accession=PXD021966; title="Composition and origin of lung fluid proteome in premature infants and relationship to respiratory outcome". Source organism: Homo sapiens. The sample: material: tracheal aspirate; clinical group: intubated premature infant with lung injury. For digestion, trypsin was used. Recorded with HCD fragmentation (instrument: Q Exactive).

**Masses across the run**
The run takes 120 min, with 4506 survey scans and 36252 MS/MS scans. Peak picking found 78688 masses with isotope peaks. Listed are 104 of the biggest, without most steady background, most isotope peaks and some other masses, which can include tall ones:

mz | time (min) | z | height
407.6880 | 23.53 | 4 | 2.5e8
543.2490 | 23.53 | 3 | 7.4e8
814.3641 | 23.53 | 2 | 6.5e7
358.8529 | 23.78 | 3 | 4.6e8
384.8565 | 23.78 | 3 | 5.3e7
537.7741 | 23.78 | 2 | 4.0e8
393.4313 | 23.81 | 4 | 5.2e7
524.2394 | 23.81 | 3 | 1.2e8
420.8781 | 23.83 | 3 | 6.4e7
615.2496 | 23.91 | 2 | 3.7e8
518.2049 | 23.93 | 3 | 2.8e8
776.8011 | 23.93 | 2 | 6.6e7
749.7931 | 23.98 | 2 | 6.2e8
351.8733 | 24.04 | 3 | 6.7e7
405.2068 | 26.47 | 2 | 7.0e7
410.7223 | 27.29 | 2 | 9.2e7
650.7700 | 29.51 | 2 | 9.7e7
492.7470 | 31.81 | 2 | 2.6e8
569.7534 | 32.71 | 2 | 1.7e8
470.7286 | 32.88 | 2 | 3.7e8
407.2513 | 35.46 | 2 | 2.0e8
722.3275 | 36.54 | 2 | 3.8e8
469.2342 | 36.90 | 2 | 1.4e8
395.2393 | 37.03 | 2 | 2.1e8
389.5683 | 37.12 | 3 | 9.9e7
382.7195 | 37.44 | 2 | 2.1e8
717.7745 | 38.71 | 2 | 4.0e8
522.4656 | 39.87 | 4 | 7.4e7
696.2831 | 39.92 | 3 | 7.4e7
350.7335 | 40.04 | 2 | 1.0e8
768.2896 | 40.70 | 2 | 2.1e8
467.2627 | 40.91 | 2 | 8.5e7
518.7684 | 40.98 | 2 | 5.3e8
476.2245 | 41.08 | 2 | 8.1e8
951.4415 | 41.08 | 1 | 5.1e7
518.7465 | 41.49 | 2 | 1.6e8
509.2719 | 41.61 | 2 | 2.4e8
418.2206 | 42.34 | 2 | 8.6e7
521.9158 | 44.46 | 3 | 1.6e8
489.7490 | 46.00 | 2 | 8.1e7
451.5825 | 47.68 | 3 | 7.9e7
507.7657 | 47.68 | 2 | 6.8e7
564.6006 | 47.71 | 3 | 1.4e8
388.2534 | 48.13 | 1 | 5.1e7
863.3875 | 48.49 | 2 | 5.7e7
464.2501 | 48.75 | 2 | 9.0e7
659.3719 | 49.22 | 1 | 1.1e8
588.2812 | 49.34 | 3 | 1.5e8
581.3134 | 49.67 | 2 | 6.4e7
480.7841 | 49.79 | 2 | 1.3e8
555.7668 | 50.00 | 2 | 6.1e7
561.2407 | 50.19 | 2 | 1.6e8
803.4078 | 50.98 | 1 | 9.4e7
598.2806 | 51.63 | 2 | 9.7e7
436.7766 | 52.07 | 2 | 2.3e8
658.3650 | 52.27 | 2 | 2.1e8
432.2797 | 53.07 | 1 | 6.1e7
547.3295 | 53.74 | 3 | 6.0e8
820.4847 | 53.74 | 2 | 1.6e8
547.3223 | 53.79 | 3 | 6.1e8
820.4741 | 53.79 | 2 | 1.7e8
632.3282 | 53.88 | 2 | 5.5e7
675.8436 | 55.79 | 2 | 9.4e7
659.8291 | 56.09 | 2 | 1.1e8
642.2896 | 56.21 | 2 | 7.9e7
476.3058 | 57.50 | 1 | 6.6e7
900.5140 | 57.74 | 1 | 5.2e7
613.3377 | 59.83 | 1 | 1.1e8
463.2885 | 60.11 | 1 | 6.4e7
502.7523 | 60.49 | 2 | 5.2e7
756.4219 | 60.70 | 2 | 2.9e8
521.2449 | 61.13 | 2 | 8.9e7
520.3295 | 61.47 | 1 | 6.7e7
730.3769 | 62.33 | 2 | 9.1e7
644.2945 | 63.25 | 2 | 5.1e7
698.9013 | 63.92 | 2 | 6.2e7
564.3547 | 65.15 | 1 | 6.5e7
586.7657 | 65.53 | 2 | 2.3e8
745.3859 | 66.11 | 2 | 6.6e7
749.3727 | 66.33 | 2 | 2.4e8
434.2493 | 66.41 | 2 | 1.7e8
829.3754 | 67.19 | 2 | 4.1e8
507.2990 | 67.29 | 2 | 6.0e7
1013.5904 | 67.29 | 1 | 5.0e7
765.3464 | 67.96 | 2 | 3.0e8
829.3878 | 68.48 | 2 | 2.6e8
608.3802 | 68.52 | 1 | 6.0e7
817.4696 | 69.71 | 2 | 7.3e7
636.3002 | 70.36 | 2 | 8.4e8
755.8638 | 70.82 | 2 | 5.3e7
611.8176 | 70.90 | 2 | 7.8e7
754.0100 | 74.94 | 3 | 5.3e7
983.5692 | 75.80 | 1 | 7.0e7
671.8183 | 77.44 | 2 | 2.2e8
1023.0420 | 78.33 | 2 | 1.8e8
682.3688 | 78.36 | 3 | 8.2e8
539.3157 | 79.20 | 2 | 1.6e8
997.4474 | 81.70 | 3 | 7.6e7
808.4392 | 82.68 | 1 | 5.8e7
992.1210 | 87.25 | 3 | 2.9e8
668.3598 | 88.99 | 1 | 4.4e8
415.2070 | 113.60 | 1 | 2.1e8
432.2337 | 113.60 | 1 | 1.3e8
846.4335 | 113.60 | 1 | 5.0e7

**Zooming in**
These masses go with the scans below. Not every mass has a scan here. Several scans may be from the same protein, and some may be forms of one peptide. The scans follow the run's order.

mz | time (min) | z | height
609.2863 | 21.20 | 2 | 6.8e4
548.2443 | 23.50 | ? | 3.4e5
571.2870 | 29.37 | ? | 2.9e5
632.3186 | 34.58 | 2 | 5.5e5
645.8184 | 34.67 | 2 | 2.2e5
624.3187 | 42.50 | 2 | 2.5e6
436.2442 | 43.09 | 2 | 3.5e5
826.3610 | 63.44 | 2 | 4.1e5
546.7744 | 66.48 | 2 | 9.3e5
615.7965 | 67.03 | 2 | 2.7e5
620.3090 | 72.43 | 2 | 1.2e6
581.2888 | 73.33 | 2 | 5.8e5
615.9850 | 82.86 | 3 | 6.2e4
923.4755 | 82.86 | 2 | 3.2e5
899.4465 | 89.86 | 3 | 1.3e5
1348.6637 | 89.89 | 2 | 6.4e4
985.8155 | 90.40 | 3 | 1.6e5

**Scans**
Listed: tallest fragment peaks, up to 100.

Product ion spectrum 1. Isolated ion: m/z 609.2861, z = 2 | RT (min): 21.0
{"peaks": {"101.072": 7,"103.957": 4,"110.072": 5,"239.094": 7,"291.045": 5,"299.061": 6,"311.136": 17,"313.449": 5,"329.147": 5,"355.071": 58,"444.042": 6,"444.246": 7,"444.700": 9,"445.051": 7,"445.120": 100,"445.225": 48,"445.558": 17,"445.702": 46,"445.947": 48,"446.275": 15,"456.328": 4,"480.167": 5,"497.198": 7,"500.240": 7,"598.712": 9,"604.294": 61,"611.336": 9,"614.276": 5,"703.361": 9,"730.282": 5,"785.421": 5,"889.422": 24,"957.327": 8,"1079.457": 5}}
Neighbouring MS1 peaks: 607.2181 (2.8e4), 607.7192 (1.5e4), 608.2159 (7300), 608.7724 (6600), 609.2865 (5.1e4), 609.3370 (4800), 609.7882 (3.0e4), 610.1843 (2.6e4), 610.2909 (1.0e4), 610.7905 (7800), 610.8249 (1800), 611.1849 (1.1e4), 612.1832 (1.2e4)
Candidates, best first:
#1 EAQGEVPASDSK | 0.90
Source protein: Sodium-dependent phosphate transport protein 2B (SLC34A2, O95436)
Annotated peaks:
ion	m/z
imm. Q	101.07
b3-H2O	311.14
b3	329.15
y9^2	445.23
b5-H2O	497.20
y10-H2O^2	500.24
y6	604.29
b6	614.28
y7	703.36
y9	889.42

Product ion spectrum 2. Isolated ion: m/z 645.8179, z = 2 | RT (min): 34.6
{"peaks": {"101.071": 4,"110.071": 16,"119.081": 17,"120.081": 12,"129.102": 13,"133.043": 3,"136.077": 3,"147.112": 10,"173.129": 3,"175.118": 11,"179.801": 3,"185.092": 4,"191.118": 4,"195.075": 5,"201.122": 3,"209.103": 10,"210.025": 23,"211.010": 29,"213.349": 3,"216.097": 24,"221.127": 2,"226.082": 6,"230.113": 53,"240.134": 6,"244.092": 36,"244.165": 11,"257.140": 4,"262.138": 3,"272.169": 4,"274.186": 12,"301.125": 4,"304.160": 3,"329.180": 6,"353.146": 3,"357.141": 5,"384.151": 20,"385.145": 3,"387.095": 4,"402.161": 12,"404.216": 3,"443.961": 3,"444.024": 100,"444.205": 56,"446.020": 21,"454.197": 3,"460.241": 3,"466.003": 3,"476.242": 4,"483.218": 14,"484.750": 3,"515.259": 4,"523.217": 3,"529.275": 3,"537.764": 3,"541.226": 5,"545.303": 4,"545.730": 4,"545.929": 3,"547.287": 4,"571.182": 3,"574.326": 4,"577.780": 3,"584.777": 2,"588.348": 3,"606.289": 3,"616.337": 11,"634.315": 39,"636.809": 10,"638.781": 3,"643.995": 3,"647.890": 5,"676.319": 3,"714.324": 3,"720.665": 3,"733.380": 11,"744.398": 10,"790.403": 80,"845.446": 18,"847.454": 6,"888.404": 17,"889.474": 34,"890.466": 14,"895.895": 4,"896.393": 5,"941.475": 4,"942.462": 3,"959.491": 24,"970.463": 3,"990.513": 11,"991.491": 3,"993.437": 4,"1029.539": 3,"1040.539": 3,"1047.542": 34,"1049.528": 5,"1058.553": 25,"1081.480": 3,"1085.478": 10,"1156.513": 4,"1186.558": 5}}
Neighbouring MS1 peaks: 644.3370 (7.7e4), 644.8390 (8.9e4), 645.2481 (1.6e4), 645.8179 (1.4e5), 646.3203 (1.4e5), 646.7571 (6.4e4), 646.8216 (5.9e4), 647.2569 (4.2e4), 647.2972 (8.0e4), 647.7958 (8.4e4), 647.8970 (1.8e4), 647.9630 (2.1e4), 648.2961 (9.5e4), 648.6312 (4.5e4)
Candidates, best first:
#1 NEGTVGVSAATER | 0.99
Source protein: Alkaline phosphatase, tissue-nonspecific isozyme (ALPL, P05186)
Annotated peaks:
ion	m/z
y1	175.12
a2	216.10
b2-H2O	226.08
int. SAA	230.11
b2	244.09
y2	304.16
int. VSAA	329.18
b4-H2O	384.15
b4	402.16
y4	476.24
b5-H2O	483.22
y5-H2O	529.28
b6-NH3	541.23
y5	547.29
y6	634.32
precursor-H2O^2	636.81
y7	733.38
y8	790.40
y9	889.47
y10	990.51
y11-H2O	1029.54
y11	1047.54

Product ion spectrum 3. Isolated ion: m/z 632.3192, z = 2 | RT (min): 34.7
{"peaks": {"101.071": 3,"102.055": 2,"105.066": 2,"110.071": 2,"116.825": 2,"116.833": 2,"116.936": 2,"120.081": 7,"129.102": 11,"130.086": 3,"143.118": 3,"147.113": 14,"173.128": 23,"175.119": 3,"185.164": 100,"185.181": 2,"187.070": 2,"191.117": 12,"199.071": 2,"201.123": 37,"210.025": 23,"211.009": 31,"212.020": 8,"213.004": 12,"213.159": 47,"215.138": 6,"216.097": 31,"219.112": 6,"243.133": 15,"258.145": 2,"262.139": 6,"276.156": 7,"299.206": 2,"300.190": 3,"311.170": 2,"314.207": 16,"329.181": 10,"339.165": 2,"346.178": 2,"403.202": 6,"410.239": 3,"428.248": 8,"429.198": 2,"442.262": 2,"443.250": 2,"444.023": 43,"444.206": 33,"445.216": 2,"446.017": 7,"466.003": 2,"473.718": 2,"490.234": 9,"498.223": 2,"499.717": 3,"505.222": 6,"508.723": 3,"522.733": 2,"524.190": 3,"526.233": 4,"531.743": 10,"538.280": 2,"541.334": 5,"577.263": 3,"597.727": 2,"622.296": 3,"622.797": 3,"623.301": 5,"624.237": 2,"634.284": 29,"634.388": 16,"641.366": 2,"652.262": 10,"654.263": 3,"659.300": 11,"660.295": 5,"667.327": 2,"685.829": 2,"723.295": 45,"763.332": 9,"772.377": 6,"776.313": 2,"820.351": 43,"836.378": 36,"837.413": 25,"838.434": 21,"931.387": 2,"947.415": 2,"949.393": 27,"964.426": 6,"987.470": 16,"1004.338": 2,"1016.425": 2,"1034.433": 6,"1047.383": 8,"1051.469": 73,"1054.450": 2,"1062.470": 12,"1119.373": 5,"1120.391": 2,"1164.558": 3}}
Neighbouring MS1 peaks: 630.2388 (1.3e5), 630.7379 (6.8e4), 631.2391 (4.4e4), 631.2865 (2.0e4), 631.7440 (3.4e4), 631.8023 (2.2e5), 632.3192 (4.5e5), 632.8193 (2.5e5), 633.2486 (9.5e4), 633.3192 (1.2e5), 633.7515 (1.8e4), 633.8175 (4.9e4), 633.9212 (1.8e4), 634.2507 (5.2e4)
Candidates, best first:
#1 VISQIAM(+15.99)NDEK | 0.99
Source protein: Sodium-dependent phosphate transport protein 2B (SLC34A2, O95436)
Annotated peaks:
ion	m/z
imm. Q	101.07
imm. E	102.06
y1-H2O	129.10
y1-NH3	130.09
y1	147.11
a2	185.16
b2	213.16
y2-H2O	258.15
y2	276.16
b3	300.19
int. ISQ-H2O	311.17
int. ISQ	329.18
b4-H2O	410.24
b4	428.25
int. ISQI	442.26
y8-H2O^2	473.72
y4	505.22
y9^2	526.23
b5	541.33
precursor-H2O^2	623.30
y5	652.26
y6-CH4SO	659.30
y6	723.30
y7-CH4SO	772.38
y7	836.38
y8-NH3	947.42
y8	964.43
y9-CH4SO	987.47
y9-NH3	1034.43
y9	1051.47
y10	1164.56

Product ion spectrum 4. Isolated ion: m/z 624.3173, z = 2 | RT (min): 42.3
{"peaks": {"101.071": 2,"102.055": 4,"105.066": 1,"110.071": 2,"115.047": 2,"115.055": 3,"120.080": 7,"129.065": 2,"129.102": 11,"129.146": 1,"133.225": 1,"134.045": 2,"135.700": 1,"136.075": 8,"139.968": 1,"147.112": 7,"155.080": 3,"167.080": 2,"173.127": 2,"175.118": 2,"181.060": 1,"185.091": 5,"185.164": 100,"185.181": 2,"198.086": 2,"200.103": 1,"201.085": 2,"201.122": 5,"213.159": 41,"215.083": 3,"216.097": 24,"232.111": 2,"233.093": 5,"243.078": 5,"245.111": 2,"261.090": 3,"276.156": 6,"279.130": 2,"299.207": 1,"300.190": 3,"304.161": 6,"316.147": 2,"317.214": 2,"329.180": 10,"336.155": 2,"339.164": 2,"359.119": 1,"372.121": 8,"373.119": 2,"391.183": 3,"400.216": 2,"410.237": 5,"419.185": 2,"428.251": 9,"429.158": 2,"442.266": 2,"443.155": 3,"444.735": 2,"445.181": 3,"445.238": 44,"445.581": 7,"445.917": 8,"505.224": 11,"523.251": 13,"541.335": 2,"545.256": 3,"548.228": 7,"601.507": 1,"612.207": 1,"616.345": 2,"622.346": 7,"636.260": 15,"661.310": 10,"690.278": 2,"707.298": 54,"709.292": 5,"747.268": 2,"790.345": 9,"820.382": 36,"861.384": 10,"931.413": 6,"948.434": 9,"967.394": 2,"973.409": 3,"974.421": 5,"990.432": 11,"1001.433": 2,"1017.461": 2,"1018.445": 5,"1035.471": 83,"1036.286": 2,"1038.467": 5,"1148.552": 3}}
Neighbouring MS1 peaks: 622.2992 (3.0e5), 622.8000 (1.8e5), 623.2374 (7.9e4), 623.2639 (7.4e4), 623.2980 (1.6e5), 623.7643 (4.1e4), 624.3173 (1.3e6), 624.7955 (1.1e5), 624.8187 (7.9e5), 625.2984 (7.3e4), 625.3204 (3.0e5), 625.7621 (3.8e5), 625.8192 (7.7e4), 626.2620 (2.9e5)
Compared with scan 3, the neutral mass is about 16.00 Da lighter. Recurring here: scan 3's b2, b3, b4, b5, y1, y2 and y4. Shifted by that mass: that scan's y5 to 636.26, y6 to 707.30, y7 to 820.38, y8 to 948.43, y9 to 1035.47.
Candidates, best first:
#1 VISQIAMNDEK | 0.99
Source protein: Sodium-dependent phosphate transport protein 2B (SLC34A2, O95436)
Annotated peaks:
ion	m/z
imm. Q	101.07
imm. E	102.06
y1-H2O	129.10
y1	147.11
int. IS-CO	173.13
a2	185.16
int. SQ-H2O	198.09
int. IS	201.12
b2	213.16
int. SQ	216.10
y2	276.16
b3	300.19
int. ISQ	329.18
int. NDE	359.12
y3	391.18
int. SQIA	400.22
b4-H2O	410.24
b4	428.25
int. ISQI	442.27
y4	505.22
b5	541.34
y5	636.26
y6-NH3	690.28
y6	707.30
y7	820.38
y8-NH3	931.41
y8	948.43
y9-H2O	1017.46
y9-NH3	1018.45
y9	1035.47
y10	1148.55

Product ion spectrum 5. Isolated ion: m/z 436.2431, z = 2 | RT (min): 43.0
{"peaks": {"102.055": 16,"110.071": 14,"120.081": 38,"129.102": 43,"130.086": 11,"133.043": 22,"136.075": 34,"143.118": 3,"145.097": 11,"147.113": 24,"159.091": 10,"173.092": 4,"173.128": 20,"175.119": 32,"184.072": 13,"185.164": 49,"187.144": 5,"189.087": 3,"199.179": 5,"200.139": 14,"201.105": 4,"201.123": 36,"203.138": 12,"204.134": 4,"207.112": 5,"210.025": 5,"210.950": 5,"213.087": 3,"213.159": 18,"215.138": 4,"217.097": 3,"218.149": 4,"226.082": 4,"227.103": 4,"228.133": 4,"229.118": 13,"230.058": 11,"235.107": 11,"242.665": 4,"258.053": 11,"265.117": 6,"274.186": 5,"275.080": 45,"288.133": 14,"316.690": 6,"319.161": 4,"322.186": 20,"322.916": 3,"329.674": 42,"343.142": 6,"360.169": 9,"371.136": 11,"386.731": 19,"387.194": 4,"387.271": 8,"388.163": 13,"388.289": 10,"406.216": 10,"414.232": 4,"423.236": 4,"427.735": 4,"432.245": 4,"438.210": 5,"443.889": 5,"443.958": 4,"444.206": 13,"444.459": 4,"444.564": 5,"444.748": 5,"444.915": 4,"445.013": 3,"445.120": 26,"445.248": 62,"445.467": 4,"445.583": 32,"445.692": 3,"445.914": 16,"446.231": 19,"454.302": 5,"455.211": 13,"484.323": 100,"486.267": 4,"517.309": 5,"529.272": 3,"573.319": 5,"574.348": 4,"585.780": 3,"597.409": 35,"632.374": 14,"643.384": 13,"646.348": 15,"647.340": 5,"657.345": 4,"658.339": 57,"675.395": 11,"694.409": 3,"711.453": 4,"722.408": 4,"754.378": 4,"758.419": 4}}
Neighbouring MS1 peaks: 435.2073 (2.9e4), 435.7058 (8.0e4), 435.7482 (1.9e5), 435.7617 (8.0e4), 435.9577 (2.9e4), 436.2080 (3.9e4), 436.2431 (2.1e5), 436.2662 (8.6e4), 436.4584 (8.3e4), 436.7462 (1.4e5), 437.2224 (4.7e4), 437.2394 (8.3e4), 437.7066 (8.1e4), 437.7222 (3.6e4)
Candidates, best first:
#1 C(+57.02)NLPIVR | 0.99
Source protein: Protein AMBP (AMBP, P02760)
Annotated peaks:
ion	m/z
a1	133.04
y1	175.12
y4^2	242.67
b2-NH3	258.05
y2	274.19
b2	275.08
a3	360.17
b3-NH3	371.14
y3	387.27
b3	388.16
y4	484.32
y5	597.41
y6	711.45

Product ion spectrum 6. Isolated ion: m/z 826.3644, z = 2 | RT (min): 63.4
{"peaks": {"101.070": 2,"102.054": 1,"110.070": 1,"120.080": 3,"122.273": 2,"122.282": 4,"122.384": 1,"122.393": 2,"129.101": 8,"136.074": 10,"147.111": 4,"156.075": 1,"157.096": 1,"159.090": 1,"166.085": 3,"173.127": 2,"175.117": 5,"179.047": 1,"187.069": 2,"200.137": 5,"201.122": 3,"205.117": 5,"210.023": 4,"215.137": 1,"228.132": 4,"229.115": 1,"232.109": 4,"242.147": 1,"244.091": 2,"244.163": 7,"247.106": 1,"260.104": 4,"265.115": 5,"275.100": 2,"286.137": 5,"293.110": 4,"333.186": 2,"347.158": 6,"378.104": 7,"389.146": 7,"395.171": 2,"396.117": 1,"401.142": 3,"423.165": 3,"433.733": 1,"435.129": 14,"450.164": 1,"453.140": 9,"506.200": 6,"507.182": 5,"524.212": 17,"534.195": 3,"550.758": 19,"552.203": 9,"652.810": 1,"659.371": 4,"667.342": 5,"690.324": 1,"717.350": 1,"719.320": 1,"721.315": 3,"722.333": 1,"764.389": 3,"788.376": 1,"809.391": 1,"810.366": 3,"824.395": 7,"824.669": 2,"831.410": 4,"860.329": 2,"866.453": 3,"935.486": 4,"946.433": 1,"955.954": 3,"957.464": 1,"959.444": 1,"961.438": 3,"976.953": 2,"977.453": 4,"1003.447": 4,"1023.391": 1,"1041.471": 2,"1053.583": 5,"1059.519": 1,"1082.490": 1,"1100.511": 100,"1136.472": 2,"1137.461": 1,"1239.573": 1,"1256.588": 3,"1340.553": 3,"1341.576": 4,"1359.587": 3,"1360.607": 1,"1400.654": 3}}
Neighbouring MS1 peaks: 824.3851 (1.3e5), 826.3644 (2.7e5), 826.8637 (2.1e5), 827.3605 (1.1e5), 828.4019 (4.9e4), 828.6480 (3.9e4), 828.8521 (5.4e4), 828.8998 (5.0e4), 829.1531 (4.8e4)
Candidates, best first:
#1 EYCGVPGDGDEELLR | 0.99
Source protein: Protein AMBP (AMBP, P02760)
Annotated peaks:
ion	m/z
a1	102.05
int. GV-CO	129.10
imm. Y	136.07
int. GV	157.10
y1	175.12
int. CGV	260.10
a2	265.12
b2-H2O	275.10
b2	293.11
b3-H2O	378.10
b3	396.12
int. YCGV	423.17
b4-H2O	435.13
b4	453.14
a5	524.21
b5-H2O	534.20
y10^2	550.76
b5	552.20
y5	659.37
y7	831.41
y8	946.43
y9	1003.45
y10-H2O	1082.49
y10	1100.51
y12-NH3	1239.57
y12	1256.59
y13-H2O	1341.58
y13	1359.59

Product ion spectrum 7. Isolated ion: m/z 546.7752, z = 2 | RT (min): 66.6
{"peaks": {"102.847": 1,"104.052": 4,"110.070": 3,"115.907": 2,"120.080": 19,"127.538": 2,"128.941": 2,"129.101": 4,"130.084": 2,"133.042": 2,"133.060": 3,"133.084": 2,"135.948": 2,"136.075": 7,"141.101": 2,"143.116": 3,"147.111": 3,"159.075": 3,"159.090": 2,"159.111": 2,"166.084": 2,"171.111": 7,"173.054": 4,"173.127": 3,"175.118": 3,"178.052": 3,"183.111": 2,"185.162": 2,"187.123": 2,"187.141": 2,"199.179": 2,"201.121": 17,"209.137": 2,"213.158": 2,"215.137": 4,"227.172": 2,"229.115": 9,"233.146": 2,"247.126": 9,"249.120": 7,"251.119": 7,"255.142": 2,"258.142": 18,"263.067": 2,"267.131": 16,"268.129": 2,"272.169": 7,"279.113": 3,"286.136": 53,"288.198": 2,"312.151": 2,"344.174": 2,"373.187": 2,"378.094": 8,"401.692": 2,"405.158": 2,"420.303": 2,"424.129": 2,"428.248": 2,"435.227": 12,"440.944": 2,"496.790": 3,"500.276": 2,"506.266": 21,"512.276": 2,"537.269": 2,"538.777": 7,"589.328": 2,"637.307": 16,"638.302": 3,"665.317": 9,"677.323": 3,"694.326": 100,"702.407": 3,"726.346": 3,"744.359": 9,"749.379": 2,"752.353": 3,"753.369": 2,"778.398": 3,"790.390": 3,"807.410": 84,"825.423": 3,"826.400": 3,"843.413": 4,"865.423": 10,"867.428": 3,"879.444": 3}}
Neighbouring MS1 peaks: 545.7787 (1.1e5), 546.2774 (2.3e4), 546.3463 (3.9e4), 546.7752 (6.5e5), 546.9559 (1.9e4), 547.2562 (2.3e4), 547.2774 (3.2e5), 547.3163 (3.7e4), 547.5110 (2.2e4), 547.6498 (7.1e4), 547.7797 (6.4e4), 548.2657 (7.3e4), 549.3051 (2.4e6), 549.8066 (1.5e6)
Candidates, best first:
#1 DGILGMAYPR | 0.99
Source protein: Cathepsin D (CTSD, P07339)
Annotated peaks:
ion	m/z
imm. M	104.05
imm. Y	136.08
int. GI-CO	143.12
int. GI	171.11
b2	173.05
y1	175.12
int. IL-CO	199.18
int. IL	227.17
y2-NH3	255.14
a3	258.14
b3-H2O	268.13
y2	272.17
b3	286.14
int. LGMA	373.19
y3	435.23
y4	506.27
y5	637.31
y6	694.33
y7-NH3	790.39
y7	807.41

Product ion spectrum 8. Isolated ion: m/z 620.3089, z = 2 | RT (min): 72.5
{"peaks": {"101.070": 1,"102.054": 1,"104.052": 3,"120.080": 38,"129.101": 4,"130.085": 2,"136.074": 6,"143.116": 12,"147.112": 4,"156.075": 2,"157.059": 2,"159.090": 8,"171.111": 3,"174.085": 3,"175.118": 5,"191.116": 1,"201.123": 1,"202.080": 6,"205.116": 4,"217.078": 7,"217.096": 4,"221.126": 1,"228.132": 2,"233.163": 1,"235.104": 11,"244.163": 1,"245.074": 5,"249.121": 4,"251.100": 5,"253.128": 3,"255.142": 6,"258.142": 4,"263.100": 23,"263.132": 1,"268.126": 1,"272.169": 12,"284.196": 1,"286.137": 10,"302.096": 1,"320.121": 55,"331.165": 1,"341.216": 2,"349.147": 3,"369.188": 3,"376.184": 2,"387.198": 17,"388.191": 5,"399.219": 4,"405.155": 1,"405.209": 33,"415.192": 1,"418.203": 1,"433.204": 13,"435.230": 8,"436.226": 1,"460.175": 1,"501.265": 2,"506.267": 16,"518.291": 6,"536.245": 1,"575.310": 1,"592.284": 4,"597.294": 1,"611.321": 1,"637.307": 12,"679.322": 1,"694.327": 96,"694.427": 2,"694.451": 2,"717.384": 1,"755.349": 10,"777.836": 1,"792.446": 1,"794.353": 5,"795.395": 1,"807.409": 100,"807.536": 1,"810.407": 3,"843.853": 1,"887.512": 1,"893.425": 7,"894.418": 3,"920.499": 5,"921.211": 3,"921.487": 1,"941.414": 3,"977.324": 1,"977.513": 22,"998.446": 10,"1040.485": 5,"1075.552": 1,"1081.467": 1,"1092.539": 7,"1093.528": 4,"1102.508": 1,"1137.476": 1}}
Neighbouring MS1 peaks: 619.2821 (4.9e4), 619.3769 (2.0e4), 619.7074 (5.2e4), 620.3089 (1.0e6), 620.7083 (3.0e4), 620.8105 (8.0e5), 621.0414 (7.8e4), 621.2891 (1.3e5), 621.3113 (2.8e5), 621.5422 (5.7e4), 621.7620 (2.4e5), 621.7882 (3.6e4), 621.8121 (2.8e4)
Against scan 7, the neutral mass is about 147.07 Da heavier. The peaks in common include scan 7's y1, y2, y3, y4, y5, y6 and y7. Moved by the same mass: scan 7's b2 to 320.12 (b3 here), b3 to 433.20 (b4 here).
Candidates, best first:
#1 FDGILGMAYPR | 0.99
Source protein: Cathepsin D (CTSD, P07339)
Annotated peaks:
ion	m/z
imm. M	104.05
imm. F	120.08
imm. Y	136.07
int. GI-CO	143.12
int. GI	171.11
y1	175.12
a2	235.10
y2-NH3	255.14
b2	263.10
y2	272.17
int. GIL	284.20
int. DGI	286.14
b3	320.12
int. GILG	341.22
int. DGIL	399.22
a4	405.21
b4-H2O	415.19
y3-NH3	418.20
b4	433.20
y3	435.23
y4	506.27
y5	637.31
y6	694.33
y7	807.41
y8	920.50
y9	977.51
y10	1092.54

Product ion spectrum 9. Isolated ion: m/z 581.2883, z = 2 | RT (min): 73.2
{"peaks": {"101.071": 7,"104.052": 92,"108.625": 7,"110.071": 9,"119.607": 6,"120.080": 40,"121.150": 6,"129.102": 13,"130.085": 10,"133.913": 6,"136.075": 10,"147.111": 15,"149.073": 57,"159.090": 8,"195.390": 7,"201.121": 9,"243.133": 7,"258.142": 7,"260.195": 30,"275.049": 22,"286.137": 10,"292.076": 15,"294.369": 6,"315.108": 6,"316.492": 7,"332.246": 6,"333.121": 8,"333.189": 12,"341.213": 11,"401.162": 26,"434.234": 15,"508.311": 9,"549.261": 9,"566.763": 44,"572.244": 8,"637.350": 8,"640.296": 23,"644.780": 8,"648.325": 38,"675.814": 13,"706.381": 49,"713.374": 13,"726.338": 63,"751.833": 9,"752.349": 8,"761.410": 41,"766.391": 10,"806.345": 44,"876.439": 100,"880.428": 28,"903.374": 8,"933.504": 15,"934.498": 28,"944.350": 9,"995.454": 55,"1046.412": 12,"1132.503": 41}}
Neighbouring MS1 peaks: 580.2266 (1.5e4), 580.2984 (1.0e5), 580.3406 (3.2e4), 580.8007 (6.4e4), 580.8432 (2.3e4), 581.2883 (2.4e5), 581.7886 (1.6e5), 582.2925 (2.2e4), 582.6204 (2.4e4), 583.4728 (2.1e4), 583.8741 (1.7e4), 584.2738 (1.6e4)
Candidates, best first:
#1 DGLDLVDTWK | 0.99
Source protein: Alkaline phosphatase, tissue-nonspecific isozyme (ALPL, P05186)
Annotated peaks:
ion	m/z
y1-H2O	129.10
y1-NH3	130.09
y1	147.11
imm. W	159.09
a3	258.14
b3	286.14
y2	333.19
b4	401.16
y3	434.23
y4	549.26
y5	648.33
y6	761.41
y7	876.44

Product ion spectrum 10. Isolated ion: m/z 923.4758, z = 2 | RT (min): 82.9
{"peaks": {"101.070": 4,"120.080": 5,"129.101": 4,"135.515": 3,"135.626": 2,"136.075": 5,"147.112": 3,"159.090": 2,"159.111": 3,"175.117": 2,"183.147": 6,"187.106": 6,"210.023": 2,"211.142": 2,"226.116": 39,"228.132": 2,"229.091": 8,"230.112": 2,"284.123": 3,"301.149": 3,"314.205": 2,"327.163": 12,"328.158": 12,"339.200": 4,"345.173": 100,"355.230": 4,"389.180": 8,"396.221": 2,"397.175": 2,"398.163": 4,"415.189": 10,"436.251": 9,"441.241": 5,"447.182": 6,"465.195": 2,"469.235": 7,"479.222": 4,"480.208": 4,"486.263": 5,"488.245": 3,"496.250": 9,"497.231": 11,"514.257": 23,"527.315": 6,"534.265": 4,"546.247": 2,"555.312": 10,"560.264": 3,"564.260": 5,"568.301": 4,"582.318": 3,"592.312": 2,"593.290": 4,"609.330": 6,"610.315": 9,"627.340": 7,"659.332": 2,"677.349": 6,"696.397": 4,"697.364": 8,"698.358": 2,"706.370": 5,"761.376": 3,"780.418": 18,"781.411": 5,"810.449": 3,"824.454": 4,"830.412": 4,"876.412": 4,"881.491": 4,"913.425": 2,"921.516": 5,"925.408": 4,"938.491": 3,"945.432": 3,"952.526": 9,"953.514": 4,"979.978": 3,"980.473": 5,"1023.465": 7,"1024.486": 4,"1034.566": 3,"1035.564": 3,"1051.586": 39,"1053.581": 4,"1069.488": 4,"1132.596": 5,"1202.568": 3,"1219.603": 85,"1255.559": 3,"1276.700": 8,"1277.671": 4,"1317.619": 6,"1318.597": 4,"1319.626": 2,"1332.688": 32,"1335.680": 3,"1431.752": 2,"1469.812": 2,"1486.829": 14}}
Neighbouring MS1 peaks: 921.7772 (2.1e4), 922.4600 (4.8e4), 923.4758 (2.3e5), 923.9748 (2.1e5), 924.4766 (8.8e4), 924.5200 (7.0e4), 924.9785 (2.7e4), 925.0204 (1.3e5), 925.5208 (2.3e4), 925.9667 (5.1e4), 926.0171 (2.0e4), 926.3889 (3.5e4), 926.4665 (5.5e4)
Candidates, best first:
#1 SVNNVLPVFDNLMQQK | 0.99
Source protein: Cathepsin D (CTSD, P07339)
Annotated peaks:
ion	m/z
imm. Q	101.07
imm. F	120.08
y1-H2O	129.10
y1	147.11
a2	159.11
b2	187.11
b3-NH3	284.12
b3	301.15
int. VNN	328.16
b4-H2O	397.18
b4-NH3	398.16
b4	415.19
int. NNVL	441.24
a5	486.26
b5-H2O	496.25
b5-NH3	497.23
b5	514.26
y4	534.27
b6-H2O	609.33
b6	627.34
y7	876.41
y10-NH3	1202.57
y10	1219.60
y11	1332.69
y12	1431.75

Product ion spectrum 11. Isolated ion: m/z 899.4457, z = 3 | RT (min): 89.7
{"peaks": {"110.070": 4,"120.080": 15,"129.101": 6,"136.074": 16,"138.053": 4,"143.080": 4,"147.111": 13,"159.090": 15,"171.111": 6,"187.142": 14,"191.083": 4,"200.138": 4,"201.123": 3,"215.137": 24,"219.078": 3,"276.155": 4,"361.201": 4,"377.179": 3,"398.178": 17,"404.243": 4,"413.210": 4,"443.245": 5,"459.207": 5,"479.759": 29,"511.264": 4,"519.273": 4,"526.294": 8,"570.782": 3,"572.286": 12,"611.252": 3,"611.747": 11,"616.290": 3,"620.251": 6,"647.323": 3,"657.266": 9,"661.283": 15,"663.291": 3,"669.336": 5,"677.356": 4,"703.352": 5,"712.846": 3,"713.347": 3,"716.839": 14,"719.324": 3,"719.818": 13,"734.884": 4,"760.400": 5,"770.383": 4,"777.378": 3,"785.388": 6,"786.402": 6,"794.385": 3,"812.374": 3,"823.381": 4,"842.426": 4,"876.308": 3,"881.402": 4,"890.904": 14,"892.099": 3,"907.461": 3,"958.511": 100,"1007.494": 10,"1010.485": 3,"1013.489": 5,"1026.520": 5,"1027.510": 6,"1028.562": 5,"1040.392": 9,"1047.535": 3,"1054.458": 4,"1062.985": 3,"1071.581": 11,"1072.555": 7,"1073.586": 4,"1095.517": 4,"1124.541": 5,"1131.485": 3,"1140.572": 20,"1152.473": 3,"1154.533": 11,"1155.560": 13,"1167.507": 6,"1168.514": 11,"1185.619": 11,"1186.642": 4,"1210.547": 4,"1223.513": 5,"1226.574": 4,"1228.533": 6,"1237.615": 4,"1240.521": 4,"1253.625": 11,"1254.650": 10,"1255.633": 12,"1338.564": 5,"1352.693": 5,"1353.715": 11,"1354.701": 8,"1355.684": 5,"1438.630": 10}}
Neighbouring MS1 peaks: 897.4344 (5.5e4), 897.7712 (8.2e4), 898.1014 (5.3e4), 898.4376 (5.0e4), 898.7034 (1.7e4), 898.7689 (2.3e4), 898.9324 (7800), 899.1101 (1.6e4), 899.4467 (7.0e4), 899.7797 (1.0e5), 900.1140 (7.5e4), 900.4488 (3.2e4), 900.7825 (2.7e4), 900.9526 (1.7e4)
Candidates, best first:
#1 TLIDEPTEVDDPWNLPTLQDSGIK | 0.90
Source protein: Sodium-dependent phosphate transport protein 2B (SLC34A2, O95436)
Annotated peaks:
ion	m/z
y1-H2O	129.10
y1	147.11
imm. W	159.09
a2	187.14
b2	215.14
int. PWN	398.18
y4	404.24
b4	443.25
y9^2	479.76
int. PWNL	511.26
y5	519.27
b5	572.29
y6	647.32
int. PTEVDD	657.27
b6	669.34
y12-H2O^2	677.36
y13^2	734.88
b7	770.38
y9	958.51
y10	1071.58
b10-H2O	1095.52
b11-H2O	1210.55
b11	1228.53
y12-H2O	1353.72
y12-NH3	1354.70

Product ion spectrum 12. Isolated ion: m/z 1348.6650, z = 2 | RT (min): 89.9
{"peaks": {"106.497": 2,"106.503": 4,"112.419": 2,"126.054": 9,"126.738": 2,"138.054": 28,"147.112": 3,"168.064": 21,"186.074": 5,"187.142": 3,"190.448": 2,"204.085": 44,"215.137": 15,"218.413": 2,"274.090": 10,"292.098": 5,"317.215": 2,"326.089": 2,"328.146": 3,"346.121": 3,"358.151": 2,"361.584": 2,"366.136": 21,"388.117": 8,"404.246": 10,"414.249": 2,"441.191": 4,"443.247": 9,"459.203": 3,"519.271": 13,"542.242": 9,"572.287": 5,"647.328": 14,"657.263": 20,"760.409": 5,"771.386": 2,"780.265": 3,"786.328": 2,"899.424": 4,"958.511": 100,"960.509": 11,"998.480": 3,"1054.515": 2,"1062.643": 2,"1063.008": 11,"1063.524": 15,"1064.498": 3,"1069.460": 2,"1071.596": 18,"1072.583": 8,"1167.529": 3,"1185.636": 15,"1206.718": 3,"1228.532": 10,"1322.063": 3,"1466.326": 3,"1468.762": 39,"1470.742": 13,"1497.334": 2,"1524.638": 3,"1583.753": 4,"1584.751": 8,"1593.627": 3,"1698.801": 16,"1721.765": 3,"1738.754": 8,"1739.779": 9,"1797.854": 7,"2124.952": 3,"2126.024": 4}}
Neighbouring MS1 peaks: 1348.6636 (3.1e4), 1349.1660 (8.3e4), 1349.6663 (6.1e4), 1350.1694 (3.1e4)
The same neutral mass as scan 11, in a different charge state and at about the same time. Shared peaks include scan 11's b5, b11, y1, y4, y5, y6, y9 and y10.
Candidates, best first:
#1 TLIDEPTEVDDPWNLPTLQDSGIK | 0.99
Source protein: Sodium-dependent phosphate transport protein 2B (SLC34A2, O95436)
Annotated peaks:
ion	m/z
y1	147.11
a2	187.14
b2	215.14
y3	317.22
int. EPT	328.15
y4	404.25
b4	443.25
y5	519.27
int. PTEVD	542.24
b5	572.29
y6	647.33
int. PTEVDD	657.26
y7	760.41
b8	899.42
y9	958.51
y19^2	1063.01
y10	1071.60
y11	1185.64
b11	1228.53
y13	1468.76
y15	1698.80
b15-NH3	1721.77

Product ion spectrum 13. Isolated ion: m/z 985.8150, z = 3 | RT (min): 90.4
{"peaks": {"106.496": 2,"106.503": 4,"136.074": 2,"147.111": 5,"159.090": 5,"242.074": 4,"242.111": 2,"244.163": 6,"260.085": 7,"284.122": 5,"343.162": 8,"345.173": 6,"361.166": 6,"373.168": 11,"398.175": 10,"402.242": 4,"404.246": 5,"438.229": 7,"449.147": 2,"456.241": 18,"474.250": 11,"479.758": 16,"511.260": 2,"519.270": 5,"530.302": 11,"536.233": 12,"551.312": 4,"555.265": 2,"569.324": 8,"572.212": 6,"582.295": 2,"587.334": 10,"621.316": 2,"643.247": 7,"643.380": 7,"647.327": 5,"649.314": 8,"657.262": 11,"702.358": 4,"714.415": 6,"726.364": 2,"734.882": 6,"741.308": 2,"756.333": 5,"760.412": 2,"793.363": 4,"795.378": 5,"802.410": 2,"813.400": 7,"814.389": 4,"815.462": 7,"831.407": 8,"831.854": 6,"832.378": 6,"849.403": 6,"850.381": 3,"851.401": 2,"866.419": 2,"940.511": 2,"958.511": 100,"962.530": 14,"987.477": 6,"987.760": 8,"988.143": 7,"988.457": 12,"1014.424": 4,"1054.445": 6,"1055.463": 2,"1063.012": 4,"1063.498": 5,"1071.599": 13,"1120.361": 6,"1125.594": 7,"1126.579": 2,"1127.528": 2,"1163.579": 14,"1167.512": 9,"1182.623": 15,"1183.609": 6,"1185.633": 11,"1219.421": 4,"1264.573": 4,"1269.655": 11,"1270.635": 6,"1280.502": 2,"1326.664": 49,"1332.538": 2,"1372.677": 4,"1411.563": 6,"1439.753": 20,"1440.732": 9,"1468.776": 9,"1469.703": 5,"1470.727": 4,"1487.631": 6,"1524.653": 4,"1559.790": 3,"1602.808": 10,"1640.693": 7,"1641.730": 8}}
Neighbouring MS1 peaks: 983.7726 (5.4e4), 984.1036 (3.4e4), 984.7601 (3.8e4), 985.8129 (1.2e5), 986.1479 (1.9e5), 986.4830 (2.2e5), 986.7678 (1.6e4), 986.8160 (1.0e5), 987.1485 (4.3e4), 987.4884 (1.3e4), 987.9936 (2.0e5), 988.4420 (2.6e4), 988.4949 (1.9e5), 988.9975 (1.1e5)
Against scan 12, this peptide measures about 259.11 Da heavier. Recurring here: that scan's y5, y6, y7, y9, y10, y11, y13 and y19^2. Moved by the same mass: that scan's b2 to 474.25 (b5 here), b4 to 702.36 (b7 here), b5 to 831.41 (b8 here).
Candidates, best first:
#1 STATLIDEPTEVDDPWNLPTLQDSGIK | 0.99
Source protein: Sodium-dependent phosphate transport protein 2B (SLC34A2, O95436)
Annotated peaks:
ion	m/z
y1	147.11
imm. W	159.09
int. DSG-H2O	242.07
b3-H2O	242.11
int. DSG	260.09
b4-H2O	343.16
b4	361.17
int. DSGI	373.17
int. PWN	398.18
y4	404.25
b5-H2O	456.24
b5	474.25
y9^2	479.76
int. PWNL	511.26
y5	519.27
b6-H2O	569.32
b6	587.33
y6	647.33
int. PTEVDD	657.26
b7	702.36
y13-NH3^2	726.36
y13^2	734.88
y7	760.41
b8-H2O	813.40
b8	831.41
y9-H2O	940.51
y9	958.51
y19^2	1063.01
y10	1071.60
y20^2	1127.53
y11	1185.63
y13	1468.78

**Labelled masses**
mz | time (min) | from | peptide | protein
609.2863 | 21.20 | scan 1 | EAQGEVPASDSK | SLC34A2
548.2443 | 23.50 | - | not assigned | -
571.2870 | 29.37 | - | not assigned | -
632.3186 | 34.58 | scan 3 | VISQIAM(+15.99)NDEK | SLC34A2
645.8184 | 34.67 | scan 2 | NEGTVGVSAATER | ALPL
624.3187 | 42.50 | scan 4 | VISQIAMNDEK | SLC34A2
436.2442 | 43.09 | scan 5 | C(+57.02)NLPIVR | AMBP
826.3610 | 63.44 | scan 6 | EYCGVPGDGDEELLR | AMBP
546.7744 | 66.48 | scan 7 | DGILGMAYPR | CTSD
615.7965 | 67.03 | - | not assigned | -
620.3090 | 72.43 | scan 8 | FDGILGMAYPR | CTSD
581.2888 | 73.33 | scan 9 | DGLDLVDTWK | ALPL
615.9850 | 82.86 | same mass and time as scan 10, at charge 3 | SVNNVLPVFDNLMQQK | CTSD
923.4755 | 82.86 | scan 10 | SVNNVLPVFDNLMQQK | CTSD
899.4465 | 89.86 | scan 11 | TLIDEPTEVDDPWNLPTLQDSGIK | SLC34A2
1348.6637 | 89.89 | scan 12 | TLIDEPTEVDDPWNLPTLQDSGIK | SLC34A2
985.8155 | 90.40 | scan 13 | STATLIDEPTEVDDPWNLPTLQDSGIK | SLC34A2

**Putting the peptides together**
- Scans 1, 3, 4, 11, 12 and 13: 4 peptides of Sodium-dependent phosphate transport protein 2B (SLC34A2, O95436). These scans cover residues 55-81, 282-292 and 673-684 of its 690 residues.
- Scans 2 and 9: 2 peptides of Alkaline phosphatase, tissue-nonspecific isozyme (ALPL, P05186). These scans cover residues 124-136 and 248-257 of its 524 residues.
- Scans 5 and 6: 2 peptides of Protein AMBP (AMBP, P02760). These scans cover residues 287-293 and 335-349 of its 352 residues.
- Scans 7, 8 and 10: 3 peptides of Cathepsin D (CTSD, P07339). These scans cover residues 195-205 and 207-222 of its 412 residues.